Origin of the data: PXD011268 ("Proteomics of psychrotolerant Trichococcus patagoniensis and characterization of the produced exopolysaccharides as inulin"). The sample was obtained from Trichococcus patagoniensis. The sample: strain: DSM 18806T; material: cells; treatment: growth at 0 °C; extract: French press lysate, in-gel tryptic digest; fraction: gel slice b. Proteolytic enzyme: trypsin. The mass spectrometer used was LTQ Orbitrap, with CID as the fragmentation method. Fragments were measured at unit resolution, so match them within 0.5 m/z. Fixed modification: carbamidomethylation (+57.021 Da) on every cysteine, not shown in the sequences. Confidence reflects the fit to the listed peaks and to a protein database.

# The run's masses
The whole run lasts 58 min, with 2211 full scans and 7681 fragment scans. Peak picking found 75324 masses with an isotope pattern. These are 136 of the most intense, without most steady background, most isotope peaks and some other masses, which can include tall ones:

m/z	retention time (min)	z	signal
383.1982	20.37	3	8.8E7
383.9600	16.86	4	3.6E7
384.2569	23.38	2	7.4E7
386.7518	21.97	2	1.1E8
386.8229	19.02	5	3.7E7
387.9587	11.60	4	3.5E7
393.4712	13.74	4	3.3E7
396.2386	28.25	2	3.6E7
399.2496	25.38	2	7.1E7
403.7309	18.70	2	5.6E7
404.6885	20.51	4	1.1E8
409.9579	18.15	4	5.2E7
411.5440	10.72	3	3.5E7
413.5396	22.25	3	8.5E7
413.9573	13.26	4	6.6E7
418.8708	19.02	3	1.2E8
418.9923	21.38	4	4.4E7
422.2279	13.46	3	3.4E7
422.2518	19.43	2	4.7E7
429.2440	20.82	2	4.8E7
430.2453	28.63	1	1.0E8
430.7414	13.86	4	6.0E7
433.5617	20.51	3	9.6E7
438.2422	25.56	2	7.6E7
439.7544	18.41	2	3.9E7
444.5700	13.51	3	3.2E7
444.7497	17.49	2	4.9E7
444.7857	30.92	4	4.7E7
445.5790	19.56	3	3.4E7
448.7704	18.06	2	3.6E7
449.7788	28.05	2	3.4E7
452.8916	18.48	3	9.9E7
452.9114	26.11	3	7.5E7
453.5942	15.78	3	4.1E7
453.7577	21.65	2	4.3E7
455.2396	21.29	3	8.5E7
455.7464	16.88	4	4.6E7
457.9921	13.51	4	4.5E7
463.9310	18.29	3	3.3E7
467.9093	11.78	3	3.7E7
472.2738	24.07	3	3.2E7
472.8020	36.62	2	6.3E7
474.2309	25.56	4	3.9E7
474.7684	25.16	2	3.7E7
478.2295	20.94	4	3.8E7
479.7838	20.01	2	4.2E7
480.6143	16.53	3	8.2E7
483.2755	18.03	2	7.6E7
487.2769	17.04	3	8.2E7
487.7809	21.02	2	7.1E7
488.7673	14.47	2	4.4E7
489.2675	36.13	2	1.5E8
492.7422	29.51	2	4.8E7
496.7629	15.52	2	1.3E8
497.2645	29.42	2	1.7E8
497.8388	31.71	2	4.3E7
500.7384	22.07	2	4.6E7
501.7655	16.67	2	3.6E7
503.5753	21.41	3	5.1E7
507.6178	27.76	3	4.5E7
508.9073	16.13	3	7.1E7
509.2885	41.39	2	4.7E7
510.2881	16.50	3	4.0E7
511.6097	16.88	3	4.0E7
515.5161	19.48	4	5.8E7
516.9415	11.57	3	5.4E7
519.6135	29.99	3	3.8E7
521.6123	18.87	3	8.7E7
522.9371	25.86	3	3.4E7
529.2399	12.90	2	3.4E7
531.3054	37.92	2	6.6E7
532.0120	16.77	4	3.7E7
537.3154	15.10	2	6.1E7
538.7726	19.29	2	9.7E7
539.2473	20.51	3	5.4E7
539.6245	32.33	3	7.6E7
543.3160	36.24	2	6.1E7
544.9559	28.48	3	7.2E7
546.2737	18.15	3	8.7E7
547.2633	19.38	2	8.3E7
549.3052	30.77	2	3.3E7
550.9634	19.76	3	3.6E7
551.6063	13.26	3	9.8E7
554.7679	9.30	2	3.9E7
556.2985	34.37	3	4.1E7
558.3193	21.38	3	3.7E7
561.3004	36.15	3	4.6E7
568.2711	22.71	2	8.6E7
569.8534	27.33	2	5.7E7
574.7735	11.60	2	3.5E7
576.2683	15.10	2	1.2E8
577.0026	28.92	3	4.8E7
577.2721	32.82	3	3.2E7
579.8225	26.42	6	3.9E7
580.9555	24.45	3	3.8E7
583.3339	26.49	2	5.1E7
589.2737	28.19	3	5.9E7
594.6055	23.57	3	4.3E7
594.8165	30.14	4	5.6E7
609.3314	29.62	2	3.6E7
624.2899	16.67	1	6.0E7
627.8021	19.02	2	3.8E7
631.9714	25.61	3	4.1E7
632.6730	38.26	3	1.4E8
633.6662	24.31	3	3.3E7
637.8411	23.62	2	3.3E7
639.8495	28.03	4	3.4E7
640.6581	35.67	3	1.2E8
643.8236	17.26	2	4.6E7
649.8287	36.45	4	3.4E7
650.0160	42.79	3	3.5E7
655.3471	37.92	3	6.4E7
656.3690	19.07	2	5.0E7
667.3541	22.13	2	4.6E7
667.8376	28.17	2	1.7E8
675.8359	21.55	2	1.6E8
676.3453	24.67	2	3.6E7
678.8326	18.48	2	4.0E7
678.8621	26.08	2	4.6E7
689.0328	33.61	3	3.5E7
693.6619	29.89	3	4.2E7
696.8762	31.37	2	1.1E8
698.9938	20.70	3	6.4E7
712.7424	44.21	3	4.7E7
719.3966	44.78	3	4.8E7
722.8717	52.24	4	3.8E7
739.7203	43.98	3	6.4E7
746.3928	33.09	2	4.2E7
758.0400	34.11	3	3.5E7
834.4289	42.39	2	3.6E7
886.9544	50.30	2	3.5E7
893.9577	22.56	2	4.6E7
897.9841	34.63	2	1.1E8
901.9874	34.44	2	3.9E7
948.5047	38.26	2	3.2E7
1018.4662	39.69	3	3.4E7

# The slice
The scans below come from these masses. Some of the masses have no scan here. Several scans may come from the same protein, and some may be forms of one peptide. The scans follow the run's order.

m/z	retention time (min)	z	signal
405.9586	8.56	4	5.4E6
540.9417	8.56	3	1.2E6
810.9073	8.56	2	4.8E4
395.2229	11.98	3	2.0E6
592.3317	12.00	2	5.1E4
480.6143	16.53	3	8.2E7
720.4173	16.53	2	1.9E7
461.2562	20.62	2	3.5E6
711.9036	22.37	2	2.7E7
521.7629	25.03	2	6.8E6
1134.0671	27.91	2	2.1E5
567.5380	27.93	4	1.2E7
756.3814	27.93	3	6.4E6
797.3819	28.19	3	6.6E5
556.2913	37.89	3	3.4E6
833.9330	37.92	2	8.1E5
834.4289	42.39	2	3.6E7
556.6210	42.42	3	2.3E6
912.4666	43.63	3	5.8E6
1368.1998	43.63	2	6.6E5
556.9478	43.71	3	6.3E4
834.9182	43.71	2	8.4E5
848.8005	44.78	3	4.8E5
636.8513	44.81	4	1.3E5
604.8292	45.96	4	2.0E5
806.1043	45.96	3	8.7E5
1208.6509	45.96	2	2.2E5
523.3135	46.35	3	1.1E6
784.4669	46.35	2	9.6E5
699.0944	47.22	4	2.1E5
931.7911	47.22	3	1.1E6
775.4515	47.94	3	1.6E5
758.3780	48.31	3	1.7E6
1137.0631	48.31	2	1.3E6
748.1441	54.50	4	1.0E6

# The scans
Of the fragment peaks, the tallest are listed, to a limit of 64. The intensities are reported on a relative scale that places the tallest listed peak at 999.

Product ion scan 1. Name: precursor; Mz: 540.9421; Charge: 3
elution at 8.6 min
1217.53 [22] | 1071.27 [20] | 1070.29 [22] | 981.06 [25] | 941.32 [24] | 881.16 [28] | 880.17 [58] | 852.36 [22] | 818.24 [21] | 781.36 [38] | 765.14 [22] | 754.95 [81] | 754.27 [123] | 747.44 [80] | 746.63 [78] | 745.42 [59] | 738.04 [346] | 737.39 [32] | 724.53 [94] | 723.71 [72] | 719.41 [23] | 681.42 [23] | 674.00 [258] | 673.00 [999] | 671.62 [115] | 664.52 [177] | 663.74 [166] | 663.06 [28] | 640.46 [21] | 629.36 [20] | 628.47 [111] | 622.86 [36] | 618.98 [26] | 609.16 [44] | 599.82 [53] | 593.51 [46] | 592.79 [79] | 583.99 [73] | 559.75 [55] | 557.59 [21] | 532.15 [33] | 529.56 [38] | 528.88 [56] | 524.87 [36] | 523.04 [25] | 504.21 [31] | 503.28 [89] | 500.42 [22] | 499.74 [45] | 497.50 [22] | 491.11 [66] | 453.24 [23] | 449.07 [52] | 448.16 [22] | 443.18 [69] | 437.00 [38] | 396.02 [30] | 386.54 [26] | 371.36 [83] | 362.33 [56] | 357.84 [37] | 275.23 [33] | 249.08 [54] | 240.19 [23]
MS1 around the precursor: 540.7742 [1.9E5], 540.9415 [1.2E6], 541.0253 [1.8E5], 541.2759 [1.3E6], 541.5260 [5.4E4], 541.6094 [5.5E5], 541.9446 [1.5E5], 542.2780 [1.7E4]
Top hit: LYCADKETHVEKK, 0.99
Fragment annotation: 673.00 -> y11^2, 738.04 -> b12^2, 663.74 -> y11-18^2, 754.27 -> y12^2, 724.53 -> y6-17, 503.28 -> y4, 371.36 -> y6^2, 592.79 -> y10^2, 559.75 -> b9^2, 249.08 -> a2, 499.74 -> y8^2, 275.23 -> y2, 504.21 -> y4 iso1, 1217.53 -> b10, 640.46 -> y5

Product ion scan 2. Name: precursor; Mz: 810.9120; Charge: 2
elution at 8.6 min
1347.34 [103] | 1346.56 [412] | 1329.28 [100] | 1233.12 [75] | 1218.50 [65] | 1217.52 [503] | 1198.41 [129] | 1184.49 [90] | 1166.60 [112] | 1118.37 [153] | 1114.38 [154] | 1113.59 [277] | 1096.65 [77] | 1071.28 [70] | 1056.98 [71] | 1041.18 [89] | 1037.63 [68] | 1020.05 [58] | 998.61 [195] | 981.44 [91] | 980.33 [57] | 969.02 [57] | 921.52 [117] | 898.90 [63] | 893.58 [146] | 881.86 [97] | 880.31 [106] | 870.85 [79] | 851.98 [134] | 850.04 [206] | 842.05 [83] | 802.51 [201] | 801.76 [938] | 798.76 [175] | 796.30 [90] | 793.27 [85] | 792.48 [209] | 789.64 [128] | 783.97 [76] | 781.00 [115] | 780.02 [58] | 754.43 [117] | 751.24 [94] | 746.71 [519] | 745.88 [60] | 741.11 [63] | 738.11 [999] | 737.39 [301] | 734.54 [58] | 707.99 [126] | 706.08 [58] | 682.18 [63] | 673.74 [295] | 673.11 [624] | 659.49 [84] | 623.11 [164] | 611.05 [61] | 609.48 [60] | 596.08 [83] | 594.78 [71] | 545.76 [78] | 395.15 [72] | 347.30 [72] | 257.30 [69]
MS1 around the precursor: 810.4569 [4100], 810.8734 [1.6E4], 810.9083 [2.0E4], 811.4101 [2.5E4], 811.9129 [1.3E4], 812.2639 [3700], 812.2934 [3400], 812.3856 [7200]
Same neutral mass as scan 1, at another charge and at about the same time. Recurring here: scan 1's b10, b12^2, y11^2 and y12^2.
Top hit: LYCADKETHVEKK, 0.99
Fragment annotation: 738.11 -> b12^2, 801.76 -> precursor-18^2, 673.11 -> y11^2, 1217.52 -> b10, 1346.56 -> b11, 673.74 -> b11^2, 1113.59 -> y9, 998.61 -> y8, 623.11 -> b5, 1118.37 -> b9, 754.43 -> y12^2, 1166.60 -> y10-18, 880.31 -> b7, 751.24 -> b6, 981.44 -> b8, 1184.49 -> y10, 1096.65 -> y9-17, 257.30 -> y2-18, 1218.50 -> b10 iso1

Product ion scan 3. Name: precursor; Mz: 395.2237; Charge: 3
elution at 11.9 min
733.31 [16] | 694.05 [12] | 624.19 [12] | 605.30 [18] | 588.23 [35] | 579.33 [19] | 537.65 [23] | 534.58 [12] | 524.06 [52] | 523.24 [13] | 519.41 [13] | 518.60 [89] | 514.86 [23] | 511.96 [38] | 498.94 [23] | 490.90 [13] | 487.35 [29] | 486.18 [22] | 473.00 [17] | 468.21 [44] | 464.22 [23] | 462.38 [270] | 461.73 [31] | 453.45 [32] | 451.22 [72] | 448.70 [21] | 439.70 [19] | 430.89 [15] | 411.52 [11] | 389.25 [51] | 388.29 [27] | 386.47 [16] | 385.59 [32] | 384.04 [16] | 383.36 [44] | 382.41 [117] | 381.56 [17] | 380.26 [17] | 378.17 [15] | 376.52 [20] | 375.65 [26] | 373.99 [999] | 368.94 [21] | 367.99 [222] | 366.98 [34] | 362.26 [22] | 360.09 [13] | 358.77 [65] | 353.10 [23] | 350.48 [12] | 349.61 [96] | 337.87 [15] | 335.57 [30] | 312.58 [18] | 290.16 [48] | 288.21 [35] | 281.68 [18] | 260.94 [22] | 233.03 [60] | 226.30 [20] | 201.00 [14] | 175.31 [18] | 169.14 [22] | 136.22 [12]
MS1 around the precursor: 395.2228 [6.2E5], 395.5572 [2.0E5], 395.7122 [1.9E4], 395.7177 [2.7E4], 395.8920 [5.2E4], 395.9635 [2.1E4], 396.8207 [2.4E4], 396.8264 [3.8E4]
Top hit: M[Oxidation]ITKDKYLR, 0.99
Fragment annotation: 462.38 -> y7^2, 518.60 -> y8^2, 451.22 -> y3, 290.16 -> y4^2, 288.21 -> y2, 362.26 -> b3, 448.70 -> b7^2

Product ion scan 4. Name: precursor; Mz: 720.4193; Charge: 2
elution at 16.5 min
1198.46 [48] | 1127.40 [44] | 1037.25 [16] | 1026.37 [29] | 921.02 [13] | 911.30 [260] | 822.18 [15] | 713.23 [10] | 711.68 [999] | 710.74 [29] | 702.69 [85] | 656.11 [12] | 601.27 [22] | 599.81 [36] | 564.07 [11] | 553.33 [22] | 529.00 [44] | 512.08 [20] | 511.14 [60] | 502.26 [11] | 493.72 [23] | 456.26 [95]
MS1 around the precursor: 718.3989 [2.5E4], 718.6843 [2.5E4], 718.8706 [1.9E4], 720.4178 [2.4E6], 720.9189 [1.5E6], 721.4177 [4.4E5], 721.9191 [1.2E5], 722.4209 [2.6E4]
Top hit: QLATDPNVVVQKK, 0.99
Fragment annotation: 711.68 -> precursor-18^2, 911.30 -> y8, 456.26 -> y8^2, 511.14 -> b5-18, 1198.46 -> y11, 1127.40 -> y10, 529.00 -> b5, 599.81 -> y11^2, 1026.37 -> y9, 601.27 -> y5, 822.18 -> b8-17

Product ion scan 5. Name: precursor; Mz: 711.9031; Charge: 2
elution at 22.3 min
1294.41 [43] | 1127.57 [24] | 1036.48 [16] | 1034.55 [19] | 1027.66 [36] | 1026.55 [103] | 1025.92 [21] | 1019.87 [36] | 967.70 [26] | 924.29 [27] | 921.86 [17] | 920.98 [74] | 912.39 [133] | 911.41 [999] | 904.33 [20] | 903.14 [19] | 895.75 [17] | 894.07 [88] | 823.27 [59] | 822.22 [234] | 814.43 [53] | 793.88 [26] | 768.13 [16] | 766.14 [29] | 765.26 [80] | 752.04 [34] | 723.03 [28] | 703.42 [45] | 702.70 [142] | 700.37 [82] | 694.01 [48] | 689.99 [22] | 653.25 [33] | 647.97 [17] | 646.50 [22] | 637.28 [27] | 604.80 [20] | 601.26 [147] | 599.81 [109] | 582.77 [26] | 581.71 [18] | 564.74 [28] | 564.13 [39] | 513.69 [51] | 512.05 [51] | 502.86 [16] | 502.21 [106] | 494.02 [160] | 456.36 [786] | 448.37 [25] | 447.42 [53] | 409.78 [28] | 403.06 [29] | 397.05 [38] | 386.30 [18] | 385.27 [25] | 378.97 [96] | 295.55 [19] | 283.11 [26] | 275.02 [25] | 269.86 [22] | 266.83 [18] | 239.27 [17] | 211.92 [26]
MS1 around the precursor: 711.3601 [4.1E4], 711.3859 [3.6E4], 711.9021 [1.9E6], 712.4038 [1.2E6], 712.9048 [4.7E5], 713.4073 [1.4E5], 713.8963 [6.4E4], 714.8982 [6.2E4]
Compared with scan 4, this peptide measures about 17.03 Da lighter. Shared peaks include that scan's y5, y8, y8^2, y9, y10 and y11^2. Moved by the same mass: scan 4's b5 to 512.05.
Top hit: [Gln->pyro-Glu]-QLATDPNVVVQKK, 0.99
Fragment annotation: 911.41 -> y8, 456.36 -> y8^2, 822.22 -> b8, 494.02 -> b5-18, 601.26 -> y5, 702.70 -> precursor-18^2, 912.39 -> y8 iso1, 599.81 -> y11^2, 502.21 -> y4, 1026.55 -> y9, 378.97 -> b4-18, 700.37 -> y6, 823.27 -> b8 iso1, 814.43 -> y7, 513.69 -> y9^2, 512.05 -> b5, 564.13 -> y10^2, 397.05 -> b4, 1027.66 -> y9 iso1, 403.06 -> y3, 275.02 -> y2, 1127.57 -> y10, 904.33 -> b9-17

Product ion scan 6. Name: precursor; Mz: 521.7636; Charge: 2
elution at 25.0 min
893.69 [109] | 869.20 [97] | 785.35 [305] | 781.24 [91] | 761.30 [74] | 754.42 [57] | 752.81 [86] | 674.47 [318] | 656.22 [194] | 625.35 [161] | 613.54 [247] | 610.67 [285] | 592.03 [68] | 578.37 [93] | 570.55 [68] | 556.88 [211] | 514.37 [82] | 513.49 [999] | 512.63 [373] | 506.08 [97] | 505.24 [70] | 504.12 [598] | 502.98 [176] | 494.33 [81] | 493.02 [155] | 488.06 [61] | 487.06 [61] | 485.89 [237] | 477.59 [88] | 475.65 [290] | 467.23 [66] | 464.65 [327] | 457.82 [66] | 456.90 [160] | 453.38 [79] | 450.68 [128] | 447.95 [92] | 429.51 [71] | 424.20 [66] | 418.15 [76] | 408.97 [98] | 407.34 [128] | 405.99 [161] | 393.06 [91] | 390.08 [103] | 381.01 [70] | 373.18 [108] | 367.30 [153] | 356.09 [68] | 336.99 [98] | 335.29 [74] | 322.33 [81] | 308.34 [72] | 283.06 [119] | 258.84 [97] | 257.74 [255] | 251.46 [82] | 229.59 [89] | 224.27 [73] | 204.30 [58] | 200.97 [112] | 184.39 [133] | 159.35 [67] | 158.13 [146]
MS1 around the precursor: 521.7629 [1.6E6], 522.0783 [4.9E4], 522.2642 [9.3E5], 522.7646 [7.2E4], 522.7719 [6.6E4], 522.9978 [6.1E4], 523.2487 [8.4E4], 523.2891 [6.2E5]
Top hit: WADLMAAHK, 0.80
Fragment annotation: 513.49 -> precursor-17^2, 512.63 -> precursor-18^2, 785.35 -> y7, 257.74 -> b2, 485.89 -> b4, 556.88 -> y5, 336.99 -> y3-18, 408.97 -> y4-17, 393.06 -> y7^2, 487.06 -> b4 iso1

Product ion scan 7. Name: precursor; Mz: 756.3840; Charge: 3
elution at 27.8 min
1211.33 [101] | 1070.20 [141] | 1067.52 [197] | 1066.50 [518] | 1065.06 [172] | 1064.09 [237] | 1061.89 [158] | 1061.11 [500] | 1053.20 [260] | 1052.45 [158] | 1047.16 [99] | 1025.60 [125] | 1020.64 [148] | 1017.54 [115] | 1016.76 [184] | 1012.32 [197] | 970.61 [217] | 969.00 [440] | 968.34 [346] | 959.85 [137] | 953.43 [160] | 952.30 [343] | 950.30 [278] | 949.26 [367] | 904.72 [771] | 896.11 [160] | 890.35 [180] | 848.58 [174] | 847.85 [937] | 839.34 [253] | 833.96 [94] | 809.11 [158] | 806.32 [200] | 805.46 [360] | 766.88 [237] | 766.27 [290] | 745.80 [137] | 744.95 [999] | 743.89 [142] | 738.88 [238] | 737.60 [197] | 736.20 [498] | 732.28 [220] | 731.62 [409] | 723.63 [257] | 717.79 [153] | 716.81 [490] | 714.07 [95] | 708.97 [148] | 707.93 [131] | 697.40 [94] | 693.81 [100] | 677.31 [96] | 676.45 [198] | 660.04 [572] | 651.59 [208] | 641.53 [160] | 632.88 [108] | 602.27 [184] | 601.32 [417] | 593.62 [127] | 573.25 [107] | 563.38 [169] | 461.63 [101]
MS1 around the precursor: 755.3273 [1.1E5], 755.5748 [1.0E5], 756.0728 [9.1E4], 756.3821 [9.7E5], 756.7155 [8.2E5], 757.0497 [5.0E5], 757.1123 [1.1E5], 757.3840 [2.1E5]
Top hit: ARTAYIEFNHDNVYLQNAK, 0.99
Fragment annotation: 847.85 -> b14^2, 904.72 -> b15^2, 660.04 -> b11^2, 1066.50 -> b9, 1061.11 -> b18^2, 736.20 -> y6, 716.81 -> b12^2, 601.32 -> y10^2, 731.62 -> y12^2, 949.26 -> y8, 805.46 -> b7, 968.34 -> b16^2, 952.30 -> b8, 766.27 -> b13^2, 950.30 -> y8 iso1, 806.32 -> b7 iso1, 1067.52 -> b9 iso1, 953.43 -> b8 iso1, 1020.64 -> y17^2, 1025.60 -> b17^2, 573.25 -> y5

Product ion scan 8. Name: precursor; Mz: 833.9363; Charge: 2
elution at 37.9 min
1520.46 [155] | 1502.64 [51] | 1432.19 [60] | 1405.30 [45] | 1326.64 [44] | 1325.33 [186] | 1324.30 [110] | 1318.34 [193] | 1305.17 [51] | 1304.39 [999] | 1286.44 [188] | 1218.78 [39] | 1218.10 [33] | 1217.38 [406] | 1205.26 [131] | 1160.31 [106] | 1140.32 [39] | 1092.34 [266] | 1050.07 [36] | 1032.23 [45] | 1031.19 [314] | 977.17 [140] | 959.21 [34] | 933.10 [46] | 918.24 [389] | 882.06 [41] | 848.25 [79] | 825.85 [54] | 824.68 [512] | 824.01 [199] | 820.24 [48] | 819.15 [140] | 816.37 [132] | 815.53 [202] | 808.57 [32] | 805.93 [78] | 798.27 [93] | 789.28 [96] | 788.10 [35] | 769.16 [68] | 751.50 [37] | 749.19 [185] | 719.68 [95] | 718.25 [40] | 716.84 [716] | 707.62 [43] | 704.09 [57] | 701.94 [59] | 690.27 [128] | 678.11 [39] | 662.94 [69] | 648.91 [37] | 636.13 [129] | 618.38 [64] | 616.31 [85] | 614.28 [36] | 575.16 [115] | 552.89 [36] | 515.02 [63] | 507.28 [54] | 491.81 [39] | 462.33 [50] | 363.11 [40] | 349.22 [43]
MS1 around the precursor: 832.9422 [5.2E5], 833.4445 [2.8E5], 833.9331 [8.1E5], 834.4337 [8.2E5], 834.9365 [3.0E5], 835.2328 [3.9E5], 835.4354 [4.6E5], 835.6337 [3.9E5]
Top hit: AYKSGEIVEDLLSDK, 0.99
Fragment annotation: 1304.39 -> y12, 716.84 -> y13^2, 824.68 -> precursor-18^2, 1217.38 -> y11, 918.24 -> y8, 1031.19 -> y9, 1092.34 -> b10, 1318.34 -> b12, 1286.44 -> y12-18, 749.19 -> b7, 1520.46 -> b14, 819.15 -> y7, 977.17 -> b9, 1205.26 -> b11, 636.13 -> b6, 690.27 -> y6, 575.16 -> y5, 1160.31 -> y10, 789.28 -> y14-18^2, 798.27 -> y14^2, 848.25 -> b8, 1502.64 -> b14-18, 1405.30 -> b13, 1032.23 -> y9 iso1, 363.11 -> b3, 959.21 -> b9-18

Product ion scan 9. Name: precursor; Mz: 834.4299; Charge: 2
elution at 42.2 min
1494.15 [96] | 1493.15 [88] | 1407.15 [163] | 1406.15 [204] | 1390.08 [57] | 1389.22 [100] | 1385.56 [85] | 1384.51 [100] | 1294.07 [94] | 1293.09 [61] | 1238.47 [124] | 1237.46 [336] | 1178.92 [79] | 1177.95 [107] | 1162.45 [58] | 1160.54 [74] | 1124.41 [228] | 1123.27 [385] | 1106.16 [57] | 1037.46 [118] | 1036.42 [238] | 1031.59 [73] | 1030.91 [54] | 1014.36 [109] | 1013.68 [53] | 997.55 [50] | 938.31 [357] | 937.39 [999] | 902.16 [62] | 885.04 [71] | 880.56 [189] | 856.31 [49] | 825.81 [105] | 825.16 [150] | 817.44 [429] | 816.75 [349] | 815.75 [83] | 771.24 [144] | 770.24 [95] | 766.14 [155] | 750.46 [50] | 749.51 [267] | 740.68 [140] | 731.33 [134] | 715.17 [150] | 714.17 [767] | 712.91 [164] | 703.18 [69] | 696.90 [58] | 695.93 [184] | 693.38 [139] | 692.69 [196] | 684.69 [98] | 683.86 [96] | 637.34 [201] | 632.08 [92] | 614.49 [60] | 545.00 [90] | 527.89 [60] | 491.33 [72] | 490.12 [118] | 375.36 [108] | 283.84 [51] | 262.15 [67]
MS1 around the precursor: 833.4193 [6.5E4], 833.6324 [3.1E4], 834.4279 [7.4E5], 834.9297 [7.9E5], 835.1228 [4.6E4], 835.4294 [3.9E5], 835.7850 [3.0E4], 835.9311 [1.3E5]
Top hit: GIIFNSVGNEFDLSR, 0.99
Fragment annotation: 937.39 -> y8, 1123.27 -> y10, 938.31 -> y8 iso1, 1237.46 -> y11, 749.51 -> y13^2, 1036.42 -> y9, 1124.41 -> y10 iso1, 637.34 -> y5, 692.69 -> y12^2, 880.56 -> y7, 766.14 -> y6, 825.16 -> precursor-18^2, 771.24 -> b8-17, 731.33 -> b7, 1238.47 -> y11 iso1, 1037.46 -> y9 iso1, 490.12 -> y4, 1014.36 -> b10-17, 375.36 -> y3, 1384.51 -> y12, 683.86 -> y12-18^2, 770.24 -> b8-18, 632.08 -> b6, 545.00 -> b5, 1385.56 -> y12 iso1, 1160.54 -> b11-18, 1031.59 -> b10, 262.15 -> y2, 902.16 -> b9, 614.49 -> b6-18

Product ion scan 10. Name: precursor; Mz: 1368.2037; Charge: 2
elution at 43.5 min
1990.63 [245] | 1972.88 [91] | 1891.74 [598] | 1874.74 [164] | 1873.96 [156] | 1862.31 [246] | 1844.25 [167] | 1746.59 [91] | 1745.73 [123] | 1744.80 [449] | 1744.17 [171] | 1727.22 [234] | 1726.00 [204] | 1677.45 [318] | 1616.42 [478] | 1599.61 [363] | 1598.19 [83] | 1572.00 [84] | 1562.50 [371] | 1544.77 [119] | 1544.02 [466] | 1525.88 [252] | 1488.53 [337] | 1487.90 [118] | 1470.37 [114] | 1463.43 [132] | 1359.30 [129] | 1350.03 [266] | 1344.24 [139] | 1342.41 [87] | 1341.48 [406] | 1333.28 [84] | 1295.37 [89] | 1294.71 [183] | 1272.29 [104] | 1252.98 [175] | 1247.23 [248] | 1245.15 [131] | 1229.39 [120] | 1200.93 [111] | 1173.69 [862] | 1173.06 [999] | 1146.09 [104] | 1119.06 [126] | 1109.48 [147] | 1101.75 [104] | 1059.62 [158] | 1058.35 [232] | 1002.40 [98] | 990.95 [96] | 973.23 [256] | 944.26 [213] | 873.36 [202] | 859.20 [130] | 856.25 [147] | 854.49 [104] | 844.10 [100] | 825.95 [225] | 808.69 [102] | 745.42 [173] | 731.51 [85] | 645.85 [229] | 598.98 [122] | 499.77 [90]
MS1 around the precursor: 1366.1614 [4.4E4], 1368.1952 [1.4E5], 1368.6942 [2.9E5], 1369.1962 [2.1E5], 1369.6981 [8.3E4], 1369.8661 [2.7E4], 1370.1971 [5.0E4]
Top hit: ETSTVVNLFQQESVDNAQVTGELVK, 0.99
Fragment annotation: 1173.69 -> y11, 1891.74 -> y17, 1616.42 -> y15, 1744.80 -> y16, 1562.50 -> b14, 1599.61 -> y15-17, 1488.53 -> y14, 1677.45 -> b15, 973.23 -> b9-18, 1247.23 -> b11, 1990.63 -> b18, 1058.35 -> y10, 944.26 -> y9, 873.36 -> y8, 1252.98 -> y23^2, 856.25 -> y8-17, 1109.48 -> y20^2, 1463.43 -> b13, 1745.73 -> y16 iso1, 598.98 -> b6-18, 1229.39 -> b11-18, 1272.29 -> y12, 808.69 -> y15^2, 844.10 -> b8

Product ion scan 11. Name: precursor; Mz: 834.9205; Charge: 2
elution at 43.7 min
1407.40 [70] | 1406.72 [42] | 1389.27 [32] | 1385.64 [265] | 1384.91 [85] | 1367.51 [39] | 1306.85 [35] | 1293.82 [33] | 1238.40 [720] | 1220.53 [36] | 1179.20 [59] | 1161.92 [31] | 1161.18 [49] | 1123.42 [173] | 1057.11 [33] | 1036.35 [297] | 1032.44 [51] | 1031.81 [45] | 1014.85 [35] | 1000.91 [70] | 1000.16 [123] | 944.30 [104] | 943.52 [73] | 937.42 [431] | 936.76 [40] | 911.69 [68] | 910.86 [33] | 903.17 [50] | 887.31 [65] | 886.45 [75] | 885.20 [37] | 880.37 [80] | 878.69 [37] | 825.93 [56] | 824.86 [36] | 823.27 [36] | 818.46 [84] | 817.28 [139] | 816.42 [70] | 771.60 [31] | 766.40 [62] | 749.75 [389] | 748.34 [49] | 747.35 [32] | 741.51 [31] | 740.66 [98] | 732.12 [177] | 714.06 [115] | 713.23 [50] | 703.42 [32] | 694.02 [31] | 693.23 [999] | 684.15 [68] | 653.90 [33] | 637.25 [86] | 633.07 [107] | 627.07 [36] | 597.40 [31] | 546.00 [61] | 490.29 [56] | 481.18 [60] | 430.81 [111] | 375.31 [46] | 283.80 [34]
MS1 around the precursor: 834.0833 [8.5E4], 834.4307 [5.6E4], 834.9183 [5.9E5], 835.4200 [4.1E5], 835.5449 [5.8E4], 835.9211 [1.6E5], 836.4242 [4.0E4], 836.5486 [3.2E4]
Against scan 9, the neutral mass is about 0.98 Da heavier. Recurring here: scan 9's y4, y5, y6, y7, y8, y9, y10 and y13^2.
Top hit: GIIFN[Deamidated]SVGNEFDLSR, 0.99
Fragment annotation: 693.23 -> y12^2, 1238.40 -> y11, 937.42 -> y8, 749.75 -> y13^2, 1036.35 -> y9, 1385.64 -> y12, 732.12 -> b7, 1123.42 -> y10, 714.06 -> b7-18, 633.07 -> b6, 740.66 -> y13-18^2, 637.25 -> y5, 880.37 -> y7, 1407.40 -> b13, 766.40 -> y6, 546.00 -> b5, 825.93 -> precursor-18^2, 490.29 -> y4, 1032.44 -> b10, 903.17 -> b9, 748.34 -> y6-18, 1367.51 -> y12-18, 885.20 -> b9-18, 1220.53 -> y11-18

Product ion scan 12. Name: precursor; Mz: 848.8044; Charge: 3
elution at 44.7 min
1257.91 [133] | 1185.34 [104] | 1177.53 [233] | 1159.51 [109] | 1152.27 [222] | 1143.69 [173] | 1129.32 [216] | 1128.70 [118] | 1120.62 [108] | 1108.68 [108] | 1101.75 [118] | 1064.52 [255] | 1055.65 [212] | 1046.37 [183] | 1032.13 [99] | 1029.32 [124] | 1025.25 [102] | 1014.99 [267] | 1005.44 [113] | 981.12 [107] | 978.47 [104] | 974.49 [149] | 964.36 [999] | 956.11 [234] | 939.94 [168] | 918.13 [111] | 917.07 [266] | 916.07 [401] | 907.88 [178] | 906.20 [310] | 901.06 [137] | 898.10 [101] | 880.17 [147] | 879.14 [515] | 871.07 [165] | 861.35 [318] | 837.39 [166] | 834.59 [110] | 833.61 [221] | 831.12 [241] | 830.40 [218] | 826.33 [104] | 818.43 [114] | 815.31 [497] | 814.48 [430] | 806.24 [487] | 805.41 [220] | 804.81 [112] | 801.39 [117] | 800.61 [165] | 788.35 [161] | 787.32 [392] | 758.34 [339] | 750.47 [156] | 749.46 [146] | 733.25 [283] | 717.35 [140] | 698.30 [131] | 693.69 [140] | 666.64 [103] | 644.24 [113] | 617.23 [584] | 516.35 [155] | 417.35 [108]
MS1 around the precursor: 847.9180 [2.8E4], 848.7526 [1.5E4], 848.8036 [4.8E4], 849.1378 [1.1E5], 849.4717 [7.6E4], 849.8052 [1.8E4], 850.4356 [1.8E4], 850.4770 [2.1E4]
Top hit: KISQYIQGQIQNNLEGITVELR, 0.99
Fragment annotation: 964.36 -> b17^2, 617.23 -> y5, 879.14 -> b15^2, 815.31 -> b14^2, 787.32 -> y7, 758.34 -> b13^2, 861.35 -> b7, 906.20 -> y16^2, 733.25 -> b6, 1014.99 -> b18^2, 1064.52 -> b19^2, 1152.27 -> y20^2, 1046.37 -> b9, 907.88 -> b16^2, 788.35 -> y7 iso1, 693.69 -> y12^2, 1029.32 -> y9 or b9-17, 644.24 -> b11^2, 1159.51 -> b10, 1108.68 -> y19^2

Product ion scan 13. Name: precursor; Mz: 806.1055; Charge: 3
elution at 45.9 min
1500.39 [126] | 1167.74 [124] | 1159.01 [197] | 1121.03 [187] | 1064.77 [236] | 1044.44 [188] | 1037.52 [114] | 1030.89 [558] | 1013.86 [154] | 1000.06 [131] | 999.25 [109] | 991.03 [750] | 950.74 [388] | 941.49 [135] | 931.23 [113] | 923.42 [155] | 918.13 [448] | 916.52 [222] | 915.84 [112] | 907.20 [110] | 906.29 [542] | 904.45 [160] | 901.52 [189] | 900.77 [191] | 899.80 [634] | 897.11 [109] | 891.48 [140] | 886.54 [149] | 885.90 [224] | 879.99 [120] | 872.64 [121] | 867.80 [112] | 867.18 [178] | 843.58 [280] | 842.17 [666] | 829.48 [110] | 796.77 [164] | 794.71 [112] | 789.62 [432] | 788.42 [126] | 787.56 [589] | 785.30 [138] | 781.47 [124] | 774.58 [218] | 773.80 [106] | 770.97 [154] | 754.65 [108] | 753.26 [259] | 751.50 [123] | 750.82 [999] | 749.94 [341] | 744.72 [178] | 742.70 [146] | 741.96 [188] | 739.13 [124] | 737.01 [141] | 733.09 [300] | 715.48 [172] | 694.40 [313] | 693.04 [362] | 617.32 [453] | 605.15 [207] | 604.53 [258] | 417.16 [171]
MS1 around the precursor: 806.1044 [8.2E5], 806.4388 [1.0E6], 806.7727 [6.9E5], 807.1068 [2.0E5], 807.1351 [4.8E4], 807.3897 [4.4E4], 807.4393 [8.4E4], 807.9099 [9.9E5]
Relative to scan 12, this peptide measures about 128.10 Da lighter. Shared peaks include that scan's y5, y7 and y16^2. Moved by the same mass, divided by the ion's charge: scan 12's b6 to 605.15 (b5 here), b7 to 733.09 (b6 here), b9 to 918.13 (b8 here), b13^2 to 694.40 (b12^2 here), b14^2 to 750.82 (b13^2 here).
Top hit: ISQYIQGQIQNNLEGITVELR, 0.90
Fragment annotation: 750.82 -> b13^2, 842.17 -> y15^2, 787.56 -> y7, 906.29 -> y16^2, 617.32 -> y5, 918.13 -> b8, 950.74 -> b17^2, 693.04 -> y12^2, 749.94 -> y13^2, 694.40 -> b12^2, 733.09 -> b6, 916.52 -> y8, 605.15 -> b5, 1044.44 -> y18^2, 741.96 -> b13-18^2, 417.16 -> y3, 891.48 -> b16-18^2, 788.42 -> y7 iso1

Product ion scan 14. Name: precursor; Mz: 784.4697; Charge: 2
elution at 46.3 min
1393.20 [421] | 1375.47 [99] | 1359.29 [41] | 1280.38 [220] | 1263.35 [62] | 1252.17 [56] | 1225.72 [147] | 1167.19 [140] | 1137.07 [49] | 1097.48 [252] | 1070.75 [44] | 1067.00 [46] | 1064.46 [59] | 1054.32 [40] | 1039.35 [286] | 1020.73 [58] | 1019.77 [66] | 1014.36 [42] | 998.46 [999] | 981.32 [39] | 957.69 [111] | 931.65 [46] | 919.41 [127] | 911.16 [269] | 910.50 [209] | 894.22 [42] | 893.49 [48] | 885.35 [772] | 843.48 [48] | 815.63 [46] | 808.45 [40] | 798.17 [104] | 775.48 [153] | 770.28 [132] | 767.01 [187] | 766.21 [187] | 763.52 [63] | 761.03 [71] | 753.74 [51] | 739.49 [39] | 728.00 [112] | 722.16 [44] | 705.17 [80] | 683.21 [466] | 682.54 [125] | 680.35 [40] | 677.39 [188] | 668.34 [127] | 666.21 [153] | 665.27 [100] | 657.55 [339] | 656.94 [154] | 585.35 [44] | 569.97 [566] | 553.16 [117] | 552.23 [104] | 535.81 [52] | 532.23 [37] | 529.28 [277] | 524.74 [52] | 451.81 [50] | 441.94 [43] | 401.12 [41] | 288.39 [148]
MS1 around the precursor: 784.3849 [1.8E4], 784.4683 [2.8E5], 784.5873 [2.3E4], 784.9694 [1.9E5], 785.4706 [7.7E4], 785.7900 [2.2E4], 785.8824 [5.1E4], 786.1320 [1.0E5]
Top hit: LTQQVIDLQQLLR, 0.99
Fragment annotation: 998.46 -> y8, 885.35 -> y7, 569.97 -> b5, 683.21 -> b6, 657.55 -> y5, 1039.35 -> b9, 529.28 -> y4, 911.16 -> b8, 1097.48 -> y9, 1280.38 -> b11, 677.39 -> y11^2, 775.48 -> precursor-18^2, 666.21 -> b6-17, 1225.72 -> y10, 770.28 -> y6, 668.34 -> y11-18^2, 553.16 -> b5-17, 728.00 -> y12^2, 798.17 -> b7, 552.23 -> b5-18, 665.27 -> b6-18, 1375.47 -> b12-18, 893.49 -> b8-18, 894.22 -> b8-17, 401.12 -> y3, 981.32 -> y8-17

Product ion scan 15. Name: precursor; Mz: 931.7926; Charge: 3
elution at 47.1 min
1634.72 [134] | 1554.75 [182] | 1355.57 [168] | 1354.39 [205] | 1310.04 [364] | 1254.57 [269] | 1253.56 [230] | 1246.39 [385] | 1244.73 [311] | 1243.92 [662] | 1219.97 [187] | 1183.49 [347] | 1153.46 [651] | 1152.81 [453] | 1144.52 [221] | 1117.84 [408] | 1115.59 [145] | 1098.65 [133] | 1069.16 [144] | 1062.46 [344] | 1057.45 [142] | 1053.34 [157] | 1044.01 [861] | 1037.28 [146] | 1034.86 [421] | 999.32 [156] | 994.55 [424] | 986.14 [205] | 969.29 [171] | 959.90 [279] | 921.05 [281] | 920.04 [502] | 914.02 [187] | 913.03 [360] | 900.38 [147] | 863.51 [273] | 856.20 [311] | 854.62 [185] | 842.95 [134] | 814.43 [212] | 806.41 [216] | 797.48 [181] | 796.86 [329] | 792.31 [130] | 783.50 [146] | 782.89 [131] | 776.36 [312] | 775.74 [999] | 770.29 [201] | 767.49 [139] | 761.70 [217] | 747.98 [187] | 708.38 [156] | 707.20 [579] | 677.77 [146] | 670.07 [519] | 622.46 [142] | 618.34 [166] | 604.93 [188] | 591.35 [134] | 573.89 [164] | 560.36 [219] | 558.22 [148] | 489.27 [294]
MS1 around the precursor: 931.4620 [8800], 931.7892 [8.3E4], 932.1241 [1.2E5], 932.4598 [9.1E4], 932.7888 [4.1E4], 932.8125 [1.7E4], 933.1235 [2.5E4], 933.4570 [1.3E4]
Top hit: LRDDAVWSNGEPVTANDFVFAWQR, 0.99
Fragment annotation: 775.74 -> y13^2, 1044.01 -> b19^2, 1153.46 -> b21^2, 707.20 -> y5, 670.07 -> b6, 994.55 -> b18^2, 1034.86 -> b19-18^2, 1117.84 -> b20^2, 1246.39 -> b22^2, 1310.04 -> b23^2, 1062.46 -> y18^2, 856.20 -> b7, 489.27 -> y3, 863.51 -> b16^2, 1253.56 -> y10, 560.36 -> y4, 761.70 -> b14-18^2, 806.41 -> y6 or b15^2, 1354.39 -> y11, 797.48 -> b15-18^2, 969.29 -> y17^2, 1355.57 -> y11 iso1, 708.38 -> y5 iso1, 677.77 -> y11^2, 622.46 -> b11^2, 1057.45 -> b9

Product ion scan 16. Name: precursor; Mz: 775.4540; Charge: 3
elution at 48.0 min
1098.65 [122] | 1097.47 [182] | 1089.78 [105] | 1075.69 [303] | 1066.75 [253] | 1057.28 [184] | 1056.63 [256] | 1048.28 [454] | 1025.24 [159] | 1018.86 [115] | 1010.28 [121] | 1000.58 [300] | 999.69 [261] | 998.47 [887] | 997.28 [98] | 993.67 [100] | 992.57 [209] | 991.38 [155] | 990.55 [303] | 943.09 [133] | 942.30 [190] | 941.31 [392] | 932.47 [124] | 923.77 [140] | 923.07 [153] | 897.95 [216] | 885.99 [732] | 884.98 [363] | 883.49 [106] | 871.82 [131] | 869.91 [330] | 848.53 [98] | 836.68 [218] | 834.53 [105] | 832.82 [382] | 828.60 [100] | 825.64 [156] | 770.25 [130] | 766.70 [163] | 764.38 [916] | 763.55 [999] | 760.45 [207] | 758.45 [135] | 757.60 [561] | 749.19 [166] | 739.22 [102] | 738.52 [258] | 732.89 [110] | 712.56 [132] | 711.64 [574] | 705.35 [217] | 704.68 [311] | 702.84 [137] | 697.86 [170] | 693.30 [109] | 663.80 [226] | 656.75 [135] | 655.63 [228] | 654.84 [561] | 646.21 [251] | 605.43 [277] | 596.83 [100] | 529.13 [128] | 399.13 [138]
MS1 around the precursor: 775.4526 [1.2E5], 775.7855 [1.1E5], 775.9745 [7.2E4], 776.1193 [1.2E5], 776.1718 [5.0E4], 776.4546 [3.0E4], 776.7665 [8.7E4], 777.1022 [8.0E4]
Top hit: QTDVGKKLTQQVIDLQQLLR, 0.99
Fragment annotation: 998.47 -> y8, 757.60 -> b7, 1048.28 -> y18^2, 941.31 -> y16^2, 990.55 -> y17^2, 1075.69 -> b19^2, 758.45 -> b7 iso1, 834.53 -> b15^2

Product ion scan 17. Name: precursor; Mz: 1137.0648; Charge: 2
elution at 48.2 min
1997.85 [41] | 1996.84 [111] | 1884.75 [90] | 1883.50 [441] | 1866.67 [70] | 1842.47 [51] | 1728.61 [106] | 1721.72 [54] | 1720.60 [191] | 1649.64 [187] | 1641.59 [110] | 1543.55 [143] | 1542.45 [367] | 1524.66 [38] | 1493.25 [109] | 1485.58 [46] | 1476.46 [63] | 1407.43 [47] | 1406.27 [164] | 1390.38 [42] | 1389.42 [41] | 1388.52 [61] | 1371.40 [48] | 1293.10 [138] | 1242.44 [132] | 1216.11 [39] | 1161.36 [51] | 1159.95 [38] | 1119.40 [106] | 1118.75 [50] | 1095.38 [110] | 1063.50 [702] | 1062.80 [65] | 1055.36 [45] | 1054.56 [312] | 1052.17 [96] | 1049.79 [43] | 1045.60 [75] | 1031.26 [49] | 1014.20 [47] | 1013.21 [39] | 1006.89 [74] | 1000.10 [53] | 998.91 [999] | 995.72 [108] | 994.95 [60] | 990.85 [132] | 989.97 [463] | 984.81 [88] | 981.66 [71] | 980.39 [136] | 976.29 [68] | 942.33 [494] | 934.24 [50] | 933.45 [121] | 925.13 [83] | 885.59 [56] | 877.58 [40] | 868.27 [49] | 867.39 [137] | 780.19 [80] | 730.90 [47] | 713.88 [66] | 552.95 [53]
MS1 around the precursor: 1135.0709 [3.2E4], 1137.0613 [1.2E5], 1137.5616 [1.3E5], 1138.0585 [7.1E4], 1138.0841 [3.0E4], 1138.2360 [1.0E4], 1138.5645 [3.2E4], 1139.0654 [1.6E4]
Against scan 9, this peptide measures about 605.27 Da heavier. The peaks in common include that scan's b10. Moved by the same mass: that scan's y2 to 867.39 (y7 here), y3 to 980.39 (y8 here), y4 to 1095.38 (y9 here), y5 to 1242.44 (y10 here), y6 to 1371.40 (y11 here).
Top hit: GIIFNSVGNEFDLSRAYIEE, 0.99
Fragment annotation: 998.91 -> b18^2, 1063.50 -> b19^2, 942.33 -> b17^2, 989.97 -> b18-18^2, 1883.50 -> b17, 1542.45 -> y13, 1054.56 -> b19-18^2, 1720.60 -> b16, 1649.64 -> b15, 1406.27 -> b13, 1543.55 -> y13 iso1, 867.39 -> y7, 980.39 -> y8, 1242.44 -> y10, 933.45 -> b17-18^2, 1996.84 -> b18, 1095.38 -> y9, 1641.59 -> y14, 1493.25 -> b14, 995.72 -> y17^2, 1728.61 -> y15, 1052.17 -> y18^2, 780.19 -> y6, 1866.67 -> b17-17, 1476.46 -> b14-17, 1388.52 -> b13-18, 1721.72 -> b16 iso1, 552.95 -> y4, 1161.36 -> b11-17, 1031.26 -> b10, 868.27 -> y7 iso1, 1371.40 -> y11, 1407.43 -> b13 iso1, 1014.20 -> b10-17, 1485.58 -> y12, 1997.85 -> b18 iso1, 1013.21 -> b10-18, 1524.66 -> y13-18

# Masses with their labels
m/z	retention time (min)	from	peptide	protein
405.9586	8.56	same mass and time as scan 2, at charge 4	LYCADKETHVEKK	fbp
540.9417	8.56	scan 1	LYCADKETHVEKK	fbp
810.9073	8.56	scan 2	LYCADKETHVEKK	fbp
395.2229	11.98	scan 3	M[Oxidation]ITKDKYLR	fbp
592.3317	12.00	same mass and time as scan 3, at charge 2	M[Oxidation]ITKDKYLR	fbp
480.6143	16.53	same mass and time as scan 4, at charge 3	QLATDPNVVVQKK	Peptide/nickel transport system substrate-binding protein/oligopeptide transport system substrate-binding protein (A0A2T5IKX0)
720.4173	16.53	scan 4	QLATDPNVVVQKK	Peptide/nickel transport system substrate-binding protein/oligopeptide transport system substrate-binding protein (A0A2T5IKX0)
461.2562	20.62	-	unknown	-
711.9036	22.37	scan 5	[Gln->pyro-Glu]-QLATDPNVVVQKK	Peptide/nickel transport system substrate-binding protein/oligopeptide transport system substrate-binding protein (A0A2T5IKX0)
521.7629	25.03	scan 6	WADLMAAHK (uncertain)	Peptide/nickel transport system substrate-binding protein/oligopeptide transport system substrate-binding protein (A0A2T5IKX0), if the peptide is right
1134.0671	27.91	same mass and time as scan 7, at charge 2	ARTAYIEFNHDNVYLQNAK	Peptide/nickel transport system substrate-binding protein/oligopeptide transport system substrate-binding protein (A0A2T5IKX0)
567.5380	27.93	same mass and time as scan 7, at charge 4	ARTAYIEFNHDNVYLQNAK	Peptide/nickel transport system substrate-binding protein/oligopeptide transport system substrate-binding protein (A0A2T5IKX0)
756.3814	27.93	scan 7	ARTAYIEFNHDNVYLQNAK	Peptide/nickel transport system substrate-binding protein/oligopeptide transport system substrate-binding protein (A0A2T5IKX0)
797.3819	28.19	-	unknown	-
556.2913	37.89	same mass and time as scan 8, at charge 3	AYKSGEIVEDLLSDK	fbp
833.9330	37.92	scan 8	AYKSGEIVEDLLSDK	fbp
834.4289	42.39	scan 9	GIIFNSVGNEFDLSR	Peptide/nickel transport system substrate-binding protein/oligopeptide transport system substrate-binding protein (A0A2T5IKX0)
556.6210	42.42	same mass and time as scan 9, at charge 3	GIIFNSVGNEFDLSR	Peptide/nickel transport system substrate-binding protein/oligopeptide transport system substrate-binding protein (A0A2T5IKX0)
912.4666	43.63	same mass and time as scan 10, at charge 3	ETSTVVNLFQQESVDNAQVTGELVK	Peptide/nickel transport system substrate-binding protein/oligopeptide transport system substrate-binding protein (A0A2T5IKX0)
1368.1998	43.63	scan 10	ETSTVVNLFQQESVDNAQVTGELVK	Peptide/nickel transport system substrate-binding protein/oligopeptide transport system substrate-binding protein (A0A2T5IKX0)
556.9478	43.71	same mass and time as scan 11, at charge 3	GIIFN[Deamidated]SVGNEFDLSR	Peptide/nickel transport system substrate-binding protein/oligopeptide transport system substrate-binding protein (A0A2T5IKX0)
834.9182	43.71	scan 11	GIIFN[Deamidated]SVGNEFDLSR	Peptide/nickel transport system substrate-binding protein/oligopeptide transport system substrate-binding protein (A0A2T5IKX0)
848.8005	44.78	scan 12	KISQYIQGQIQNNLEGITVELR	Peptide/nickel transport system substrate-binding protein/oligopeptide transport system substrate-binding protein (A0A2T5IKX0)
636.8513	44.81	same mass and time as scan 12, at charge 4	KISQYIQGQIQNNLEGITVELR	Peptide/nickel transport system substrate-binding protein/oligopeptide transport system substrate-binding protein (A0A2T5IKX0)
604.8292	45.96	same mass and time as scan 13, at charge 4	ISQYIQGQIQNNLEGITVELR	Peptide/nickel transport system substrate-binding protein/oligopeptide transport system substrate-binding protein (A0A2T5IKX0)
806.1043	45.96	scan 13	ISQYIQGQIQNNLEGITVELR	Peptide/nickel transport system substrate-binding protein/oligopeptide transport system substrate-binding protein (A0A2T5IKX0)
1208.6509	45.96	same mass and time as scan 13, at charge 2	ISQYIQGQIQNNLEGITVELR	Peptide/nickel transport system substrate-binding protein/oligopeptide transport system substrate-binding protein (A0A2T5IKX0)
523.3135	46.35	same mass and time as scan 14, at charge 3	LTQQVIDLQQLLR	fbp
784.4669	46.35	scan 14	LTQQVIDLQQLLR	fbp
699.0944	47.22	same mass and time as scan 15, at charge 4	LRDDAVWSNGEPVTANDFVFAWQR	Peptide/nickel transport system substrate-binding protein/oligopeptide transport system substrate-binding protein (A0A2T5IKX0)
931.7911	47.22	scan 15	LRDDAVWSNGEPVTANDFVFAWQR	Peptide/nickel transport system substrate-binding protein/oligopeptide transport system substrate-binding protein (A0A2T5IKX0)
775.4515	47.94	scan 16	QTDVGKKLTQQVIDLQQLLR	fbp
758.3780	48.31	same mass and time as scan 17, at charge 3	GIIFNSVGNEFDLSRAYIEE	Peptide/nickel transport system substrate-binding protein/oligopeptide transport system substrate-binding protein (A0A2T5IKX0)
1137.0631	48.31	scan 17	GIIFNSVGNEFDLSRAYIEE	Peptide/nickel transport system substrate-binding protein/oligopeptide transport system substrate-binding protein (A0A2T5IKX0)
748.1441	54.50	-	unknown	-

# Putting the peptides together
- Scans 1, 2, 3, 8, 14 and 16: 5 peptides of Fructose-1,6-bisphosphatase class 3 (fbp, A0A2T5IN67). These scans cover residues 1-9, 496-508 and 627-661 of its 661 residues.
- Scans 4, 5, 7, 9, 10, 11, 12, 13, 15 and 17: 8 peptides of Peptide/nickel transport system substrate-binding protein/oligopeptide transport system substrate-binding protein (C8U37_10839, A0A2T5IKX0). These scans cover residues 106-129, 258-314, 403-424 and 530-549 of its 549 residues. Scan 6 may belong here too.